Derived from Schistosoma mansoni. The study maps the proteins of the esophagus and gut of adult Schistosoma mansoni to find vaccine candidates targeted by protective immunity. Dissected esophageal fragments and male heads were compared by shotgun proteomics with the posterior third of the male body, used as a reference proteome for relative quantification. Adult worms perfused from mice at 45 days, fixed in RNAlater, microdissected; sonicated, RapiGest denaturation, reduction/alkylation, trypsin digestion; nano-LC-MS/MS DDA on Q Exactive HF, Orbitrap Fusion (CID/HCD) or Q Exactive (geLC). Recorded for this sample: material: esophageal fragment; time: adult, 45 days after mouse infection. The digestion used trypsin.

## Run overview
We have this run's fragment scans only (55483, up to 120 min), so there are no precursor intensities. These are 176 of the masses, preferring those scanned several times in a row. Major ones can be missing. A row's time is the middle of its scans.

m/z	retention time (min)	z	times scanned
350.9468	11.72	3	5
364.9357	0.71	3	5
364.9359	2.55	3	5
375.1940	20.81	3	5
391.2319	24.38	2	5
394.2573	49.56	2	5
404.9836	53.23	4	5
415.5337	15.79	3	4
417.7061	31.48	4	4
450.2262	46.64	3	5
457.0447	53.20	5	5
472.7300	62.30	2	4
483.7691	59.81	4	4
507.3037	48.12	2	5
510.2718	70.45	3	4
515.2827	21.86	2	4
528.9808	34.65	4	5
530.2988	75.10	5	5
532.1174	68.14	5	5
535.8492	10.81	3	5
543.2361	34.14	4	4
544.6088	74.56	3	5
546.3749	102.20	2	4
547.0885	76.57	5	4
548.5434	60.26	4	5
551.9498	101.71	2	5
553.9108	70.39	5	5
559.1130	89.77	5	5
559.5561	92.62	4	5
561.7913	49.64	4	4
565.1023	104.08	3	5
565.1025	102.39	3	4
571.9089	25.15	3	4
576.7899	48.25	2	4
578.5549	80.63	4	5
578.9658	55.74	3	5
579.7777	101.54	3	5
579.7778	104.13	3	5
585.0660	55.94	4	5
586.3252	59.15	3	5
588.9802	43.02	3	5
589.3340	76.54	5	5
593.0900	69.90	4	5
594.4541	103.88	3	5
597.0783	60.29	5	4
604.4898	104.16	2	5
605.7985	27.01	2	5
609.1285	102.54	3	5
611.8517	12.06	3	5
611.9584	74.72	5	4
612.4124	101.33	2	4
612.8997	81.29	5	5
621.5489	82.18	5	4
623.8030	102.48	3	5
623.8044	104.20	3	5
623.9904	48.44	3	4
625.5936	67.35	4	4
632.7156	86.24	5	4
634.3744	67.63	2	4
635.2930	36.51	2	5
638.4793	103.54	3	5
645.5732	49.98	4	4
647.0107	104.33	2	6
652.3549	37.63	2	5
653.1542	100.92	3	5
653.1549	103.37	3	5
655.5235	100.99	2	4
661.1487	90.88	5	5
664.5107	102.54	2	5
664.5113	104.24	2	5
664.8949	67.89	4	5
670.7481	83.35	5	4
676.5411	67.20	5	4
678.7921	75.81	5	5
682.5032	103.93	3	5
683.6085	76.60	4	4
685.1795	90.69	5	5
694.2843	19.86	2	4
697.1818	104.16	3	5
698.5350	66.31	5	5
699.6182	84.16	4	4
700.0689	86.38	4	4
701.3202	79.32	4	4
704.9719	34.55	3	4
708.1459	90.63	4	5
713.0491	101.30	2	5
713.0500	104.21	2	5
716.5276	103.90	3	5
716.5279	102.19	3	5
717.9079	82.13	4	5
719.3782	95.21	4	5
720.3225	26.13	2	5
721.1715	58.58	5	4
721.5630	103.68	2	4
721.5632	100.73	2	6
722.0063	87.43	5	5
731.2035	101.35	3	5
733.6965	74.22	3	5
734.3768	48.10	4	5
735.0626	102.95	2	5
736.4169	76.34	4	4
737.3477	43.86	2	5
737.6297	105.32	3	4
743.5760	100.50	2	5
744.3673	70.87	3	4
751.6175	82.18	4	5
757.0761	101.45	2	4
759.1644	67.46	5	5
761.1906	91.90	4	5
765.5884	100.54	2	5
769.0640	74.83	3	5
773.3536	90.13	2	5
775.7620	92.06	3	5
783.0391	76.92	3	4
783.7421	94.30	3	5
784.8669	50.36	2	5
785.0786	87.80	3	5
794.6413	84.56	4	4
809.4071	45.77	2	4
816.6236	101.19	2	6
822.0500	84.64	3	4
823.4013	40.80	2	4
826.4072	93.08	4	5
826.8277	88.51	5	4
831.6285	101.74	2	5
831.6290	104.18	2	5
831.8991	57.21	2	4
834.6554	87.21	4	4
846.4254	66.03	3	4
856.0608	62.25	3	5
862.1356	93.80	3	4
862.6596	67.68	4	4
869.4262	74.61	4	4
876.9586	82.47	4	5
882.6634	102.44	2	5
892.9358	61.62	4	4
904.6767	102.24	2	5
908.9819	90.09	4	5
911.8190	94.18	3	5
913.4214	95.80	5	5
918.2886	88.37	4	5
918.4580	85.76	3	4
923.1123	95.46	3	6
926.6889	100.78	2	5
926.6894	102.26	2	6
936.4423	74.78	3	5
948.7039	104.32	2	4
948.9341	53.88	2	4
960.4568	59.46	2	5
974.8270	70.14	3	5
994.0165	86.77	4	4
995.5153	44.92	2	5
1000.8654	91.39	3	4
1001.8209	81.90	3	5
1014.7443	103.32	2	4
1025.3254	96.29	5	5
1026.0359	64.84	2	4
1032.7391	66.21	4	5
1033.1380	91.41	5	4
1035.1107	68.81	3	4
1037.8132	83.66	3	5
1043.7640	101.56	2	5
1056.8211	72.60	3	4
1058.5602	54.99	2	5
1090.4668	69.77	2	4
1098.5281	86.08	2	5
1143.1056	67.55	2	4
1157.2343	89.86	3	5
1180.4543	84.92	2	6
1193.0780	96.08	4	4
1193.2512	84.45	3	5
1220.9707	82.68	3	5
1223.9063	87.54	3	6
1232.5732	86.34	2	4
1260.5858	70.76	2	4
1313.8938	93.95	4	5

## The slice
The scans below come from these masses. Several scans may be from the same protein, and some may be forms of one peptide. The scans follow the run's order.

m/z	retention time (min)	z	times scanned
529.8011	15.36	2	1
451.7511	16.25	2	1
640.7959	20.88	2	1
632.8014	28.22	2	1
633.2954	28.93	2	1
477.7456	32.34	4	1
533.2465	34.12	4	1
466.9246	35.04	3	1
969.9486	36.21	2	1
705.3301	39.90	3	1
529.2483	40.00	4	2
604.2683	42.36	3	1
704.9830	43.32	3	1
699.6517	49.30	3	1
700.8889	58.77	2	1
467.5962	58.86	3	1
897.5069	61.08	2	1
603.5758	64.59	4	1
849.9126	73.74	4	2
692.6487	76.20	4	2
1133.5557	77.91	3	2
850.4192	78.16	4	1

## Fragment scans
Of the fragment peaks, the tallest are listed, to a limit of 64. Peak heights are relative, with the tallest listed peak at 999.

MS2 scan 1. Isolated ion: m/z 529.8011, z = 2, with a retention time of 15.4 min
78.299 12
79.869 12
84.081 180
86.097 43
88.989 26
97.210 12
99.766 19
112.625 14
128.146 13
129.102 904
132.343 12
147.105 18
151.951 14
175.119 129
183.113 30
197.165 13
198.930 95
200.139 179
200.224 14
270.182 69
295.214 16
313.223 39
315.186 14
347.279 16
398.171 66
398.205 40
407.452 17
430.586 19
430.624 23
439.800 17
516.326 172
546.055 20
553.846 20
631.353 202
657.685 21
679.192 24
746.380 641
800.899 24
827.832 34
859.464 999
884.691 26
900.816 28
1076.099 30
Peak identities:
175.119,y1 +R
516.326,y4 +NVK
631.353,y5 +D
746.380,y6 +D
859.464,y7 +I
200.139,b2 +AK
313.223,b3 +I
183.113,b2-NH3
295.214,b3-H2O
84.081,imm(K-NH3)
86.097,imm(L/I)
ID: AKIDDNVKR 99%

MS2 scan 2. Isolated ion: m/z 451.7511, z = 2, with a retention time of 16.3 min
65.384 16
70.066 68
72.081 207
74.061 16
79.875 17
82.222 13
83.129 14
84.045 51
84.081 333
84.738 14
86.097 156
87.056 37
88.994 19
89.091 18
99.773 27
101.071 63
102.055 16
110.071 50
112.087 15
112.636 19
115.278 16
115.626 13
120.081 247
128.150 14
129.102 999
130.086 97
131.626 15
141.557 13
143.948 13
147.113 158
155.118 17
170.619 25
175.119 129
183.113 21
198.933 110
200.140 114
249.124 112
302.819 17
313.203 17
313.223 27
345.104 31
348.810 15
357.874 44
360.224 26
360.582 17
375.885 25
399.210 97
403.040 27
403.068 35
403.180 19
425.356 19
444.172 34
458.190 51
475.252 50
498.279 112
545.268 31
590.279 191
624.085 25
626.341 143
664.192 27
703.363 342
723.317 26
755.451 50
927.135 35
Compared with scan 1, this peptide measures about 156.10 Da lighter. Shared peaks include scan 1's b2 and b3. Moved by the same mass: that scan's y4 to 360.224 (y3 here), y5 to 475.252 (y4 here), y6 to 590.279 (y5 here), y7 to 703.363 (y6 here).
Peak identities:
147.113,y1 +K
360.224,y3 +NV
475.252,y4 +D
590.279,y5 +D
703.363,y6 +I
200.140,b2 +AK
313.223,b3 +I
129.102,y1-H2O
130.086,y1-NH3
183.113,b2-NH3
345.104,int DDN
444.172,int DDNV
458.190,int IDDN
72.081,imm(V)
84.081,imm(K-NH3)
86.097,imm(L/I)
87.056,imm(N)
ID: AKIDDNVK 99%

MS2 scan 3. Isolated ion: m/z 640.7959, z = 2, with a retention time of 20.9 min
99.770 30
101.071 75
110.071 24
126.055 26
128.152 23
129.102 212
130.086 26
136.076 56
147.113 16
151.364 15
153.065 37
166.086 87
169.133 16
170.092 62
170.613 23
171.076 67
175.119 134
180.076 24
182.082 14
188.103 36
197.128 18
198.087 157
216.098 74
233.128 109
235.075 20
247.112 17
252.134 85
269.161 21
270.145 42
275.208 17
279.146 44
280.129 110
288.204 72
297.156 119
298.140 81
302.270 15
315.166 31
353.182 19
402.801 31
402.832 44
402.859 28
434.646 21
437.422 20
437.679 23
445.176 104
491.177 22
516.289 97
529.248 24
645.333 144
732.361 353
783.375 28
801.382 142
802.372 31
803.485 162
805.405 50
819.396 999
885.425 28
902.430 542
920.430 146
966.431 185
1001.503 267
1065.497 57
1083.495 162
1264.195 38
Peak identities:
175.119,y1 +R
288.204,y2 +L
516.289,y4 +NN
645.333,y5 +E
732.361,y6 +S
819.396,y7 +S
966.431,y8 +M(ox)
1065.497,y9 +V
216.098,b2 +QS
315.166,b3 +V
801.382,y7-H2O
802.372,y7-NH3
902.430,y8-CH4SO
1001.503,y9-CH4SO
198.087,b2-H2O
297.156,b3-H2O
298.140,b3-NH3
445.176,b4-NH3
101.071,a1
188.103,a2
235.075,int M(ox)S
247.112,int VM(ox)
ID: QSVM(ox)SSENNLR 99%

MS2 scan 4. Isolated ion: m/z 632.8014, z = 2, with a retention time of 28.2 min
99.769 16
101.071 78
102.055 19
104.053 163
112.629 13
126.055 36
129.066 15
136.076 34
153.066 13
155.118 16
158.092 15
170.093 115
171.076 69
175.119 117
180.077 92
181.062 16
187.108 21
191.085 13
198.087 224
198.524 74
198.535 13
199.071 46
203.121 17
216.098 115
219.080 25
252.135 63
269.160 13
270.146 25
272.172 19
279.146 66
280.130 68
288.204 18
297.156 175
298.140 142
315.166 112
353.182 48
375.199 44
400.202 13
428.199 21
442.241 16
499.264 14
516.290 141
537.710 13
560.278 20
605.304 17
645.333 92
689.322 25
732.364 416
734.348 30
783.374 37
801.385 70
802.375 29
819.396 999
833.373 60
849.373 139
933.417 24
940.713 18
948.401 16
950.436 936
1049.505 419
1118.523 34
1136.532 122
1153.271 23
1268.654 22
Compared with scan 3, the neutral mass is about 15.99 Da lighter. The peaks in common include scan 3's b2, b3, y1, y2, y4, y5, y6 and y7. Shifted by that mass: that scan's y8 to 950.436, y9 to 1049.505.
Peak identities:
175.119,y1 +R
288.204,y2 +L
516.290,y4 +NN
645.333,y5 +E
732.364,y6 +S
819.396,y7 +S
950.436,y8 +M
1049.505,y9 +V
1136.532,y10 +S
216.098,b2 +QS
315.166,b3 +V
158.092,y1-NH3
499.264,y4-NH3
801.385,y7-H2O
802.375,y7-NH3
933.417,y8-NH3
1118.523,y10-H2O
198.087,b2-H2O
199.071,b2-NH3
297.156,b3-H2O
298.140,b3-NH3
428.199,b4-H2O
101.071,a1
187.108,int SV
191.085,int MS-CO
219.080,int MS
102.055,imm(E)
104.053,imm(M)
ID: QSVMSSENNLR 99%
Further peaks fit a co-eluting peptide: RGEVYEDVDGSESSNPR/3 at m/z 632.62, with y2 272.172, b4 442.241, y5 560.278, b5 605.304, y6 689.322, b6 734.348, y8 833.373, b7 849.373, y9 948.401

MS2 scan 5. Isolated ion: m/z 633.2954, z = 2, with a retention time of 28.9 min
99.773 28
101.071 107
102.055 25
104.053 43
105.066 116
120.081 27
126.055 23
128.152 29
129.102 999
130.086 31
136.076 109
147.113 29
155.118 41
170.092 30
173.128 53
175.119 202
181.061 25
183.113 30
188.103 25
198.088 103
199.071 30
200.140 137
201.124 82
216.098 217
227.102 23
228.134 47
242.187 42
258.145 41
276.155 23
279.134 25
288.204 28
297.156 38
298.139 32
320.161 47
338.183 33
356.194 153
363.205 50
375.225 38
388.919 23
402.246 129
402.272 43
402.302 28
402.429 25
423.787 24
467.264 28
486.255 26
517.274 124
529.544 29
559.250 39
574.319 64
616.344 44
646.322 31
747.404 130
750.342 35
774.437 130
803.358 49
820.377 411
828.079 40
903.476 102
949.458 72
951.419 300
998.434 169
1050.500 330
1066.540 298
Compared with scan 4, this peptide measures about 0.99 Da heavier. Shared peaks include that scan's b2, y1 and y2. Moved by the same mass: scan 4's y4 to 517.274, y5 to 646.322, y7 to 820.377, y8 to 951.419, y9 to 1050.500.
Peak identities:
175.119,y1 +R
288.204,y2 +L
402.246,y3 +N
517.274,y4 +N(deam)
646.322,y5 +E
820.377,y7 +SS
951.419,y8 +M
1050.500,y9 +V
216.098,b2 +QS
803.358,y7-NH3
198.088,b2-H2O
199.071,b2-NH3
297.156,b3-H2O
298.139,b3-NH3
101.071,a1
188.103,a2
102.055,imm(E)
104.053,imm(M)
ID: QSVMSSEN(deam)NLR 98%

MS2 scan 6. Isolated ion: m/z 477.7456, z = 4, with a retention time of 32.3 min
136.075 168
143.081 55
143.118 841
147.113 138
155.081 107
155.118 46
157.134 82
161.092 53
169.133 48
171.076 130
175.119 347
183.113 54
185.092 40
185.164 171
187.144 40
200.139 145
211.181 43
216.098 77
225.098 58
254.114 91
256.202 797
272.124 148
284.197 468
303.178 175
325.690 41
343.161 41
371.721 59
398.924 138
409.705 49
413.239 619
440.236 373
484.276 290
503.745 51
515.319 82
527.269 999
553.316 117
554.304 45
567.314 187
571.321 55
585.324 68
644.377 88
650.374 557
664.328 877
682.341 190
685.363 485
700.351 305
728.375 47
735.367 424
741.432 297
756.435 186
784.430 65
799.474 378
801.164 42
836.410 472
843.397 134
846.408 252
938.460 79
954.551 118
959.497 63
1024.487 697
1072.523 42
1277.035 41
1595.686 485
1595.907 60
Peak identities:
175.119,y1 +R
303.178,y2 +Q
440.236,y3 +H
527.269,y4 +S
664.328,y5 +H
735.367,y6 +A
836.410,y7 +T
1024.487,y9 +ST
284.197,b2 +(cam)-II
413.239,b3 +E
484.276,b4 +A
585.324,b5 +T
700.351,b6 +D
409.705,y7-H2O²⁺
503.745,y9-H2O²⁺
567.314,b5-H2O
682.341,b6-H2O
143.118,a1
256.202,a2
225.098,int HS
ID: (cam)-IIEATDAISTTAHSHQR 70%

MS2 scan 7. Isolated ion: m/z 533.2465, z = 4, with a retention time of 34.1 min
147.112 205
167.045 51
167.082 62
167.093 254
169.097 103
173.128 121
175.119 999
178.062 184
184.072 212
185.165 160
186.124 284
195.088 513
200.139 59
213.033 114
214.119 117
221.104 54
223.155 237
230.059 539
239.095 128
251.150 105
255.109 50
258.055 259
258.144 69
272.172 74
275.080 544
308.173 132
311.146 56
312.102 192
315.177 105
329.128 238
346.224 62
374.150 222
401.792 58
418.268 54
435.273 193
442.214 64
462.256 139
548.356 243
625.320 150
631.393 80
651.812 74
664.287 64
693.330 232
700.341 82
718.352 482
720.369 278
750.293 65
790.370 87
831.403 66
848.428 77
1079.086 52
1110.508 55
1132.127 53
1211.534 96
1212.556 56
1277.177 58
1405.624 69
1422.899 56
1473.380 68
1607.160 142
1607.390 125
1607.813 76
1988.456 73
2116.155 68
Peak identities:
175.119,y1 +R
718.352,y6
651.812,y11²⁺
275.080,b2 +C(cam)N
374.150,b3 +V
700.341,y6-H2O
258.055,b2-NH3
664.287,b6-NH3
308.173,int LGH
ID: C(cam)NVLGHM(ox)QQGDRPSPFDR 90%

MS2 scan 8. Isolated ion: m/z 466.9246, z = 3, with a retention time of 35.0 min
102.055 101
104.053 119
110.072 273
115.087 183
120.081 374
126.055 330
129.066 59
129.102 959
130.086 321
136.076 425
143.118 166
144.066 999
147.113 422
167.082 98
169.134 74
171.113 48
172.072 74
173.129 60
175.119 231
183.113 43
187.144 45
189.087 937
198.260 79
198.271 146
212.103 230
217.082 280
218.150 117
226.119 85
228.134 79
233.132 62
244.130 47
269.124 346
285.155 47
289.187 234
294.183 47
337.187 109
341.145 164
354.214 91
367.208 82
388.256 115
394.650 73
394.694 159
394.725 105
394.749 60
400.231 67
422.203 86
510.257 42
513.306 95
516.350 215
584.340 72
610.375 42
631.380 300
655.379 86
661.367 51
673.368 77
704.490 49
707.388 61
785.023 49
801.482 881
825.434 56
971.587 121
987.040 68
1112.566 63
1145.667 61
Peak identities:
147.113,y1 +K
218.150,y2 +A
289.187,y3 +A
388.256,y4 +V
516.350,y5 +K
631.380,y6 +D
801.482,y8 +GI
971.587,y10 +GL
217.082,b2 +DT
129.102,y1-H2O
130.086,y1-NH3
189.087,a2
228.134,int GLG
269.124,int PNG
285.155,int NGL
ID: DTPNGLGIDKVAAK 99%

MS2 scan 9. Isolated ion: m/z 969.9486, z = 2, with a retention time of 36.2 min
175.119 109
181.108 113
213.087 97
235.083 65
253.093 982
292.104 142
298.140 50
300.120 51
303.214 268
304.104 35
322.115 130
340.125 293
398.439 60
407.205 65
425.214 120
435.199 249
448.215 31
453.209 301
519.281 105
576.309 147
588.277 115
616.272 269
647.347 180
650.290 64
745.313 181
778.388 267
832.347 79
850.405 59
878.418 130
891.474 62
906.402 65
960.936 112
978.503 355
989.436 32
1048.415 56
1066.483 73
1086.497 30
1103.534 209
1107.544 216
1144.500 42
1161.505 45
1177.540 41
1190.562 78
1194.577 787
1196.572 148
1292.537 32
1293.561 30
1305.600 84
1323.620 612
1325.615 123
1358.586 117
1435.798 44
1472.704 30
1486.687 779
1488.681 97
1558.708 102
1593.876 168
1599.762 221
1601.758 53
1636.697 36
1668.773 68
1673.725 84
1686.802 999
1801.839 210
Peak identities:
303.214,y2 +RK
576.309,y5 +GTD
647.347,y6 +A
778.388,y7 +M
891.474,y8 +I
978.503,y9 +S
1107.544,y10 +E
1194.577,y11 +S
1323.620,y12 +E
1486.687,y13 +Y
1599.762,y14 +L
1686.802,y15 +S
1801.839,y16 +D
253.093,b2 +HD
340.125,b3 +S
453.209,b4 +L
616.272,b5 +Y
745.313,b6 +E
832.347,b7 +S
1048.415,b9 +ES
1161.505,b10 +I
1292.537,b11 +M
1305.600,y12-H2O
235.083,b2-H2O
322.115,b3-H2O
435.199,b4-H2O
425.214,a4
588.277,a5
960.936,precursor-H2O²⁺
ID: HDSLYESESIMAGTDRK 99%

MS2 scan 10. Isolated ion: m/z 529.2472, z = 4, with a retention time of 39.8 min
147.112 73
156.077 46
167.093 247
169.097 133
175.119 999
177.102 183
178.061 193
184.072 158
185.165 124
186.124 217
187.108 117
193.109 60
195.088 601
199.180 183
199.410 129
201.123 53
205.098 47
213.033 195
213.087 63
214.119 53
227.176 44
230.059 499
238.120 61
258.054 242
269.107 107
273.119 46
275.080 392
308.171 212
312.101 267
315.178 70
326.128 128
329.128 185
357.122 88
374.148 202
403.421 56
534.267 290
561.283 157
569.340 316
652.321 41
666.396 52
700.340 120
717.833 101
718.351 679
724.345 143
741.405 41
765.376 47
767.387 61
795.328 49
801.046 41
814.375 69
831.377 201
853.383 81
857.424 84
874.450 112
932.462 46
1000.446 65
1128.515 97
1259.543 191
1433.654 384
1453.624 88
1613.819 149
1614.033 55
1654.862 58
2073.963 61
Relative to scan 7, the neutral mass is about 16.00 Da lighter. The peaks in common include scan 7's b2, b3, y1 and y6.
Peak identities:
175.119,y1 +R
534.267,y4 +PFD
718.351,y6 +PS
874.450,y7 +R
1433.654,y12
814.375,y14²⁺ +GH
275.080,b2 +C(cam)N
374.148,b3 +V
273.119,y2-NH3
700.340,y6-H2O
857.424,y7-NH3
258.054,b2-NH3
357.122,b3-NH3
795.328,b7-NH3
308.171,int LGH
326.128,int GHM
ID: C(cam)NVLGHMQQGDRPSPFDR 90%

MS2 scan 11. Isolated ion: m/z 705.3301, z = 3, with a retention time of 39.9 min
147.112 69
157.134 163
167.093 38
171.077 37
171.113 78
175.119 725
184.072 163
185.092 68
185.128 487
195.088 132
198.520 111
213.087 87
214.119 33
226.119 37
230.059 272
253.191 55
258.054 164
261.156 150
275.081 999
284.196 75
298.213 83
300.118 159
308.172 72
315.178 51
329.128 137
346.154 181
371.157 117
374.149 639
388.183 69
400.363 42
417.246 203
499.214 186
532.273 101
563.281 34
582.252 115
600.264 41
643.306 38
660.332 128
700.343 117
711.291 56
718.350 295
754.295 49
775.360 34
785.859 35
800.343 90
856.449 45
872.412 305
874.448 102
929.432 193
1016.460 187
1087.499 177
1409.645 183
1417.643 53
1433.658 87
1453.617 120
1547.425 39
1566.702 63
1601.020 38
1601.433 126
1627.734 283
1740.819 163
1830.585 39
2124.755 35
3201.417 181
Same neutral mass as scan 10, at another charge and at about the same time. The peaks in common include that scan's b2, b3, y1, y6, y7 and y12.
Peak identities:
175.119,y1 +R
718.350,y6
874.448,y7 +R
1433.658,y12
785.859,y13²⁺ +H
1627.734,y14 +G
1740.819,y15 +L
275.081,b2 +C(cam)N
374.149,b3 +V
700.343,y6-H2O
856.449,y7-H2O
258.054,b2-NH3
346.154,a3
167.093,int GH-CO
171.113,int LG
185.092,int PS
195.088,int GH
214.119,int NV
308.172,int LGH
ID: C(cam)NVLGHMQQGDRPSPFDR 90%

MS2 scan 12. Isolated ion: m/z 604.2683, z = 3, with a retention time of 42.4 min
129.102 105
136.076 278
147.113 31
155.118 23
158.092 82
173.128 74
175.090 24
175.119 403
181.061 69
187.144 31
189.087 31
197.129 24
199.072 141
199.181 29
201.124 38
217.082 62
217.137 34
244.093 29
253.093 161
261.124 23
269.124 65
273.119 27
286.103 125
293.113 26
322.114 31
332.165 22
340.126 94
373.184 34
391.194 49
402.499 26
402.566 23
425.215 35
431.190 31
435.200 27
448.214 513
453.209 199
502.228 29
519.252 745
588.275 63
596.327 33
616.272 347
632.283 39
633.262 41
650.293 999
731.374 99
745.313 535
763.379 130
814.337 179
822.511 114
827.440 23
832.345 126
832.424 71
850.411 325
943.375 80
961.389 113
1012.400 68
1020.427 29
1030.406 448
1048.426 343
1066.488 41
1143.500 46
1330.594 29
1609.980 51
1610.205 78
Against scan 9, the neutral mass is about 128.10 Da lighter. Shared peaks include scan 9's b2, b3, b4, b5, b6, b7 and b9. Shifted by that mass: scan 9's y2 to 175.119 (y1 here), y5 to 448.214 (y4 here), y6 to 519.252 (y5 here), y7 to 650.293 (y6 here), y8 to 763.379 (y7 here).
Peak identities:
175.119,y1 +R
391.194,y3 +TD
448.214,y4 +G
519.252,y5 +A
650.293,y6 +M
763.379,y7 +I
850.411,y8 +S
1066.488,y10 +SE
253.093,b2 +HD
340.126,b3 +S
453.209,b4 +L
616.272,b5 +Y
745.313,b6 +E
832.345,b7 +S
961.389,b8 +E
1048.426,b9 +S
158.092,y1-NH3
273.119,y2-NH3
373.184,y3-H2O
431.190,y4-NH3
502.228,y5-NH3
632.283,y6-H2O
633.262,y6-NH3
322.114,b3-H2O
435.200,b4-H2O
814.337,b7-H2O
943.375,b8-H2O
1030.406,b9-H2O
1143.500,b10-H2O
425.215,a4
588.275,a5
1020.427,a9
173.128,int SL-CO
189.087,int ES-CO
199.072,int ES-H2O
201.124,int SL
217.082,int ES
293.113,int YE
332.165,int SIM
136.076,imm(Y)
ID: HDSLYESESIMAGTDR 99%

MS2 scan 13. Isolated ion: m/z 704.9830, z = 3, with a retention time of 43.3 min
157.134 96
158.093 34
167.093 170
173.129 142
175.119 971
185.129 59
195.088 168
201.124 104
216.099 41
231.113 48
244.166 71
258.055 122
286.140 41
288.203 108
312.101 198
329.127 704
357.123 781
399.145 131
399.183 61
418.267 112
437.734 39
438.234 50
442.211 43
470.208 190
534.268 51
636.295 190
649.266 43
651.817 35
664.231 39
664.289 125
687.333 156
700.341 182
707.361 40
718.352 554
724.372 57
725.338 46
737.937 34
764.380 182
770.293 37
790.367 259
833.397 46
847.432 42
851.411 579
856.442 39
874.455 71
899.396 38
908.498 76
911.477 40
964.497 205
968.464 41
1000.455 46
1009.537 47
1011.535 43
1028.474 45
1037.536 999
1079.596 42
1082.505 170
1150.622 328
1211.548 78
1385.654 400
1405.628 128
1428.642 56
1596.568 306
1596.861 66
Compared with scan 7, the neutral mass is about 17.03 Da lighter. Shared peaks include scan 7's y1, y6 and y11²⁺. Moved by the same mass: scan 7's b2 to 258.055, b3 to 357.123.
Peak identities:
175.119,y1 +R
534.268,y4 +PFD
718.352,y6 +PS
874.455,y7 +R
437.734,y7²⁺
651.817,y11²⁺
725.338,y12²⁺ +M(ox)
258.055,b2 +C(cam)N(-nh3)
357.123,b3 +V
470.208,b4 +L
664.289,b6 +GH
158.093,y1-NH3
700.341,y6-H2O
856.442,y7-H2O
1385.654,y12-CH4SO
1428.642,b13-CH4SO
329.127,a3
442.211,a4
636.295,a6
ID: C(cam)N(-nh3)VLGHM(ox)QQGDRPSPFDR 75%

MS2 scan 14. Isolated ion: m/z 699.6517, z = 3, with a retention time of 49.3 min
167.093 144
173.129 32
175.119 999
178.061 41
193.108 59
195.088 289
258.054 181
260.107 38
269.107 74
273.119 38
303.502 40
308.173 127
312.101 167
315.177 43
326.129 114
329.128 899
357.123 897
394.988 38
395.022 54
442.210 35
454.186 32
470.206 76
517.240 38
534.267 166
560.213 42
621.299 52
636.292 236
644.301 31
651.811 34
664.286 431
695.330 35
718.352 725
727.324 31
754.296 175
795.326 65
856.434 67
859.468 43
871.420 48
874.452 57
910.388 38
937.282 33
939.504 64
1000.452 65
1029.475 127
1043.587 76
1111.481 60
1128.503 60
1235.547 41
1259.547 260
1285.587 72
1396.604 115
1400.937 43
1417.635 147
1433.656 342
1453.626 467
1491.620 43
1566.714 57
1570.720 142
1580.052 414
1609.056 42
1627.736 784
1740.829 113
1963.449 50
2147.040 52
Relative to scan 10, this peptide measures about 17.03 Da lighter. Shared peaks include that scan's y1, y4, y6, y7 and y12. Shifted by that mass: scan 10's b2 to 258.054, b3 to 357.123.
Peak identities:
175.119,y1 +R
534.267,y4 +PFD
621.299,y5 +S
718.352,y6 +P
874.452,y7 +R
651.811,y11²⁺
1433.656,y12 +M
1570.720,y13 +H
1627.736,y14 +G
1740.829,y15 +L
258.054,b2 +C(cam)N(-nh3)
357.123,b3 +V
470.206,b4 +L
664.286,b6 +GH
795.326,b7 +M
273.119,y2-NH3
517.240,y4-NH3
856.434,y7-H2O
1029.475,y9-NH3
1285.587,y11-NH3
329.128,a3
442.210,a4
636.292,a6
167.093,int GH-CO
195.088,int GH
260.107,int MQ
269.107,int HM
308.173,int LGH
326.129,int GHM
454.186,int GHMQ
ID: C(cam)N(-nh3)VLGHMQQGDRPSPFDR 75%

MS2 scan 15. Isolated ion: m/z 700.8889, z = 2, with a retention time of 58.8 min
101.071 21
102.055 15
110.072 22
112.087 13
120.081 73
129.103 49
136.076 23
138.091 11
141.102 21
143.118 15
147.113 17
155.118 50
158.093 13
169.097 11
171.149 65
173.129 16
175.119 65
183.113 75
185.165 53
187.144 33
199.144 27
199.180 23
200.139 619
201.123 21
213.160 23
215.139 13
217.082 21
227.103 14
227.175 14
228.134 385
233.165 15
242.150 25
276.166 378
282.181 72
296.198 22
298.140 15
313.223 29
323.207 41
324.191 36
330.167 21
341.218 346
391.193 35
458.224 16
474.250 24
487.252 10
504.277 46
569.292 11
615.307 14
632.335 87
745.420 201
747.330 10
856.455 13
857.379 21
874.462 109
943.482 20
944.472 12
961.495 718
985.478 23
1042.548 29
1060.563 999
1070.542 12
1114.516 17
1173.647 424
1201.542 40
Peak identities:
175.119,y1 +R
276.166,y2 +T
391.193,y3 +D
504.277,y4 +L
632.335,y5 +Q
745.420,y6 +L
874.462,y7 +E
961.495,y8 +S
1060.563,y9 +V
1173.647,y10 +I
228.134,b2 +NL
341.218,b3 +I
158.093,y1-NH3
487.252,y4-NH3
615.307,y5-NH3
856.455,y7-H2O
943.482,y8-H2O
944.472,y8-NH3
1042.548,y9-H2O
323.207,b3-H2O
324.191,b3-NH3
200.139,a2
313.223,a3
185.165,int IV-CO
199.180,int LI-CO
213.160,int IV
217.082,int SE
227.175,int LI
242.150,int LQ
330.167,int SEL
458.224,int SELQ
101.071,imm(Q)
102.055,imm(E)
112.087,imm(R-NH3)
ID: NLIVSELQLDTR 99%
Further peaks fit a co-eluting peptide: VVTLSLGDLSEKNEEYFR/3 at m/z 700.36, with b2 199.144, y6 857.379, y7 985.478, y8 1114.516, y9 1201.542

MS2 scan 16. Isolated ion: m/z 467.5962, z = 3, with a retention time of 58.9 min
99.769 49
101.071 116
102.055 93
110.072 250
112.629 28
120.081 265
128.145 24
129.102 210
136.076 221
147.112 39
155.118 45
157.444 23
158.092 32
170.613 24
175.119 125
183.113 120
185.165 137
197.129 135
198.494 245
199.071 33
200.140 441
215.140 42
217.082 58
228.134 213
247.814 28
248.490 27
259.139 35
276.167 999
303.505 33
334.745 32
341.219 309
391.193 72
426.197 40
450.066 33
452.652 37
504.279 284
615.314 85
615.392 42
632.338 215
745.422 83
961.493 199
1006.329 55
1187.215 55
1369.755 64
Same neutral mass as scan 15, in a different charge state and at about the same time. The peaks in common include that scan's b3, y1, y2, y3, y4, y5, y6 and y8.
Peak identities:
175.119,y1 +R
276.167,y2 +T
391.193,y3 +D
504.279,y4 +L
632.338,y5 +Q
745.422,y6 +L
961.493,y8 +SE
228.134,b2 +NL
341.219,b3 +I
158.092,y1-NH3
259.139,y2-NH3
615.314,y5-NH3
200.140,a2
199.071,int SE-H2O
217.082,int SE
101.071,imm(Q)
102.055,imm(E)
ID: NLIVSELQLDTR 99%

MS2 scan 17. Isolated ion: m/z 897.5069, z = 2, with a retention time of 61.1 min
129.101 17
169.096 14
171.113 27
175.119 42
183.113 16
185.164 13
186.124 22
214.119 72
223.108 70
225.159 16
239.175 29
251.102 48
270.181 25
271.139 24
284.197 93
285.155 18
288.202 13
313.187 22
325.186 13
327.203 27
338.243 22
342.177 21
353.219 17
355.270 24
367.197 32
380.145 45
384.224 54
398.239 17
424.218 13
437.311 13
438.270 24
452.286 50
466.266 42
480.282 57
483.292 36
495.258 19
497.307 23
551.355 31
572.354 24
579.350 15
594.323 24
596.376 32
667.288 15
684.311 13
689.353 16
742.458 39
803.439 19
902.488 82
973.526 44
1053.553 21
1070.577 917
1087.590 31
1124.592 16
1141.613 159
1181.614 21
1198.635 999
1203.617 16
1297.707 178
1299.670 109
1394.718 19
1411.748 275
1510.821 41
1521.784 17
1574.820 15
Peak identities:
175.119,y1 +R
288.202,y2 +I
572.354,y5 +NAV
742.458,y7 +GI
902.488,y8 +C(cam)
973.526,y9 +A
1070.577,y10 +P
1141.613,y11 +A
1198.635,y12 +G
1297.707,y13 +V
1411.748,y14 +N
1510.821,y15 +V
171.113,b2 +IG
284.197,b3 +I
497.307,b5 +VN
596.376,b6 +V
1053.553,y10-NH3
1124.592,y11-NH3
1181.614,y12-NH3
1394.718,y14-NH3
480.282,b5-NH3
579.350,b6-NH3
169.096,int AP
186.124,int VN-CO
214.119,int VN
270.181,int GIV
271.139,int NVG
285.155,int GIN
313.187,int VNV
325.186,int VGAP
327.203,int IVN
342.177,int NVGA
384.224,int GIVN
398.239,int INAV
ID: IGIVNVGAPAC(cam)GINAVIR 99%

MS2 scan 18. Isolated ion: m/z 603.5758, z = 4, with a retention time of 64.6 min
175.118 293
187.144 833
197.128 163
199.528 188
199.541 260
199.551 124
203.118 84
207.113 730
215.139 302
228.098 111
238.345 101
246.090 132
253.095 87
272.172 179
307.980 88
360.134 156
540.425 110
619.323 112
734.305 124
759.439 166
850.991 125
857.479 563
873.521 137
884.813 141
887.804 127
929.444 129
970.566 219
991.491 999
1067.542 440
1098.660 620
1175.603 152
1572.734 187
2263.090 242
Peak identities:
175.118,y1 +R
272.172,y2 +P
857.479,y7
970.566,y8 +L
1098.660,y9 +K
228.098,b3-H2O
734.305,b7-H2O
360.134,int MNN
ID: GTSFMNNLATYIKLSKIEQPR 90%

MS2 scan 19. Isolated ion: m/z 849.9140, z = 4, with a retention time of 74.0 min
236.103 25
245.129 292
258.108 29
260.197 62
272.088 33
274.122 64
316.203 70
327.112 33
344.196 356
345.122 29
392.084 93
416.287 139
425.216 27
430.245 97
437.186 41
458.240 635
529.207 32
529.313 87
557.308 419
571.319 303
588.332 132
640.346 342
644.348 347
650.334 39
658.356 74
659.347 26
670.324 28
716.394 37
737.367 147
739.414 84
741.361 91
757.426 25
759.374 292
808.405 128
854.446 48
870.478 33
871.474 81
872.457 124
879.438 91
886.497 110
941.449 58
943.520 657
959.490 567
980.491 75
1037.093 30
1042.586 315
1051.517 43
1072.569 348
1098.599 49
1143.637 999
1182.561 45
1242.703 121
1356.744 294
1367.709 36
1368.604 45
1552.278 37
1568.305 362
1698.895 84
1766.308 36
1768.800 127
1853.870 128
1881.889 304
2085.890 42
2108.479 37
Peak identities:
644.348,y6
759.374,y7 +D
872.457,y8 +L
959.490,y9 +S
1072.569,y10 +I
980.491,y27³⁺
670.324,b7
741.361,b8 +A
854.446,b9 +L
1768.800,b17
1881.889,b18 +L
941.449,b18²⁺
1552.278,y29-H2O²⁺
327.112,int PSC(cam)-H2O
345.122,int PSC(cam)
ID: M(ox)GAE(-h2o)AVLALMDADRDPNLPSC(cam)VISLDGNQAVR 35%

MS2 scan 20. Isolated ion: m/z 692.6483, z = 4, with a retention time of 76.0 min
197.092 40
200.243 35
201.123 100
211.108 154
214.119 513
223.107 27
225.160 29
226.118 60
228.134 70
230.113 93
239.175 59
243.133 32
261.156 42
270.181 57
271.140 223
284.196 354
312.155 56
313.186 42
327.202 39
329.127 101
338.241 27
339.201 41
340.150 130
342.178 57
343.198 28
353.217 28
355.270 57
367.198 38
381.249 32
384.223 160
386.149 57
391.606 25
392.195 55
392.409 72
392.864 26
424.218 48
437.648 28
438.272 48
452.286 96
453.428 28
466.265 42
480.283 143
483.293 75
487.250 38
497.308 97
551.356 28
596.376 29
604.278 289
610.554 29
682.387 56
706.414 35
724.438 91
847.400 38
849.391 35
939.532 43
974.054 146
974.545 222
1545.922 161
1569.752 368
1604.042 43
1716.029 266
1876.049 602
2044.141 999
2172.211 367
Relative to scan 17, this peptide measures about 973.56 Da heavier. The peaks in common include scan 17's b3, b5 and b6. Shifted by that mass: scan 17's y5 to 1545.922 (y14 here), y7 to 1716.029 (y16 here), y8 to 1876.049 (y17 here), y10 to 2044.141 (y19 here), y12 to 2172.211 (y21 here).
Peak identities:
1545.922,y14
1716.029,y16 +GI
1876.049,y17 +C(cam)
974.054,y18²⁺ +A
2044.141,y19 +P
2172.211,y21 +GA
284.196,b3 +IGI
497.308,b5 +VN
596.376,b6 +V
724.438,b8 +GA
201.123,y4-NH3²⁺
480.283,b5-NH3
214.119,int VN
226.118,int GAP
228.134,int IN
270.181,int GIV
271.140,int NVG
313.186,int VNV
327.202,int IVN
329.127,int PAC(cam)
342.178,int NVGA
384.223,int GIVN
386.149,int PAC(cam)G
ID: IGIVNVGAPAC(cam)GINAVIRGFTRLGITK 90%

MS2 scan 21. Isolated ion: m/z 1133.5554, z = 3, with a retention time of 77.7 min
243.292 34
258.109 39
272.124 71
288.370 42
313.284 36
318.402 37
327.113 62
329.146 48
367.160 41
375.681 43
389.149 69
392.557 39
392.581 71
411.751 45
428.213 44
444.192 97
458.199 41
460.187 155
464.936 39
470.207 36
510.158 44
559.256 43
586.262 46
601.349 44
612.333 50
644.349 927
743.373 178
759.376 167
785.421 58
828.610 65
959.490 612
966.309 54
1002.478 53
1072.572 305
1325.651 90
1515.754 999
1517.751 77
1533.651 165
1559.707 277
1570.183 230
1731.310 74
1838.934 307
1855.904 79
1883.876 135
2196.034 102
Peak identities:
644.349,y6
759.376,y7 +D
959.490,y9 +SL
1072.572,y10 +I
1515.754,y14
389.149,b4
460.187,b5 +A
559.256,b6 +V
743.373,b8 +LA
1559.707,b15
1883.876,b18 +PNL
428.213,y8-NH3²⁺
1855.904,a18
258.109,int GAE
272.124,int AEA
329.146,int GAEA
444.192,int PSC(cam)V
458.199,int DADR
ID: MGAEAVLALMDADRDPNLPSC(cam)VISLDGNQAVR 90%

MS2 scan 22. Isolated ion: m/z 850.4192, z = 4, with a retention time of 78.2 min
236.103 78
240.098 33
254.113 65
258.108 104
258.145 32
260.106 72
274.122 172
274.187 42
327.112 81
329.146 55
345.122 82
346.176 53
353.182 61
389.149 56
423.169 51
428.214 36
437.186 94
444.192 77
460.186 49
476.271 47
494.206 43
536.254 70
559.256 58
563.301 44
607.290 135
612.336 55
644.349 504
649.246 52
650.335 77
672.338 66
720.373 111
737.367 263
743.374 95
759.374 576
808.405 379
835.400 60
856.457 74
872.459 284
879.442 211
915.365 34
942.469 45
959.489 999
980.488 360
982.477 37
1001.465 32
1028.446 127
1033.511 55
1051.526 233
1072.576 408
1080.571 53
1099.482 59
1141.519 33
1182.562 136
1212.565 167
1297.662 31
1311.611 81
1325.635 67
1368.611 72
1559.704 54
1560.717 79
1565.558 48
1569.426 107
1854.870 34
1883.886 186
The same neutral mass as scan 21, in a different charge state and at about the same time. Recurring here: scan 21's b6, b8, b15, b18, y6, y7, y9 and y10.
Peak identities:
274.187,y2 +VR
644.349,y6
759.374,y7 +D
872.459,y8 +L
959.489,y9 +S
1072.576,y10 +I
980.488,y27³⁺
260.106,b3 +MGA
389.149,b4 +E
460.186,b5 +A
559.256,b6 +V
672.338,b7 +L
743.374,b8 +A
856.457,b9 +L
1559.704,b15
1883.886,b18 +PNL
428.214,y8-NH3²⁺
982.477,b19-NH3²⁺
240.098,int GAE-H2O
258.108,int GAE
327.112,int PSC(cam)-H2O
329.146,int GAEA
345.122,int PSC(cam)
444.192,int PSC(cam)V
1560.717,b15 isotope
ID: MGAEAVLALMDADRDPNLPSC(cam)VISLDGNQAVR 90%
Further peaks fit a co-eluting peptide: LC(cam)YVALDFEQEMATAASSSSLEK/3 at m/z 850.73, with b2 274.122, b3 437.186, y4 476.271, b4 536.254, y5 563.301, b5 607.290, y6 650.335, b6 720.373, y7 737.367, y8 808.405, b7 835.400, y9 879.442, y11 1051.526, y12 1182.562, y13 1311.611, b11 1368.611

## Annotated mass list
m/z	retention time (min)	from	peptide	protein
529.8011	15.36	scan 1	AKIDDNVKR	PFK
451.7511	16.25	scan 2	AKIDDNVK	PFK
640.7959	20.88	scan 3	QSVM(ox)SSENNLR	PFK
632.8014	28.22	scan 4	QSVMSSENNLR	PFK
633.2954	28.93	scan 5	QSVMSSEN(deam)NLR	PFK
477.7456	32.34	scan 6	(cam)-IIEATDAISTTAHSHQR (uncertain)	PFK, if the peptide is right
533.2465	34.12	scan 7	C(cam)NVLGHM(ox)QQGDRPSPFDR	PFK
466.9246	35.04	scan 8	DTPNGLGIDKVAAK	PFK
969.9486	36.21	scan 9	HDSLYESESIMAGTDRK	PFK
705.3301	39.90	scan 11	C(cam)NVLGHMQQGDRPSPFDR	PFK
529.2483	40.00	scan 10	C(cam)NVLGHMQQGDRPSPFDR	PFK
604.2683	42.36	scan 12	HDSLYESESIMAGTDR	PFK
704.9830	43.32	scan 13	C(cam)N(-nh3)VLGHM(ox)QQGDRPSPFDR (uncertain)	PFK, if the peptide is right
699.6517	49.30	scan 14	C(cam)N(-nh3)VLGHMQQGDRPSPFDR (uncertain)	PFK, if the peptide is right
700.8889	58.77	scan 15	NLIVSELQLDTR	PFK
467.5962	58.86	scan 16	NLIVSELQLDTR	PFK
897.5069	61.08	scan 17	IGIVNVGAPAC(cam)GINAVIR	PFK
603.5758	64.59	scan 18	GTSFMNNLATYIKLSKIEQPR	PFK
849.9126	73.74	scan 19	M(ox)GAE(-h2o)AVLALMDADRDPNLPSC(cam)VISLDGNQAVR (only a guess)	PFK, if the peptide is right
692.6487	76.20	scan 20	IGIVNVGAPAC(cam)GINAVIRGFTRLGITK	PFK
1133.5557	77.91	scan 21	MGAEAVLALMDADRDPNLPSC(cam)VISLDGNQAVR	PFK
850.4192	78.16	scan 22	MGAEAVLALMDADRDPNLPSC(cam)VISLDGNQAVR	PFK

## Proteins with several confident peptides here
- Scans 1, 2, 3, 4, 5, 7, 8, 9, 10, 11, 12, 15, 16, 17, 18, 20, 21 and 22: 12 peptides of ATP-dependent 6-phosphofructokinase (PFK, Q27778). These scans cover residues 283-294, 318-349, 379-437, 480-493, 623-631, 665-682 and 765-781 of its 781 residues. Scans 6, 13, 14 and 19 may belong here too.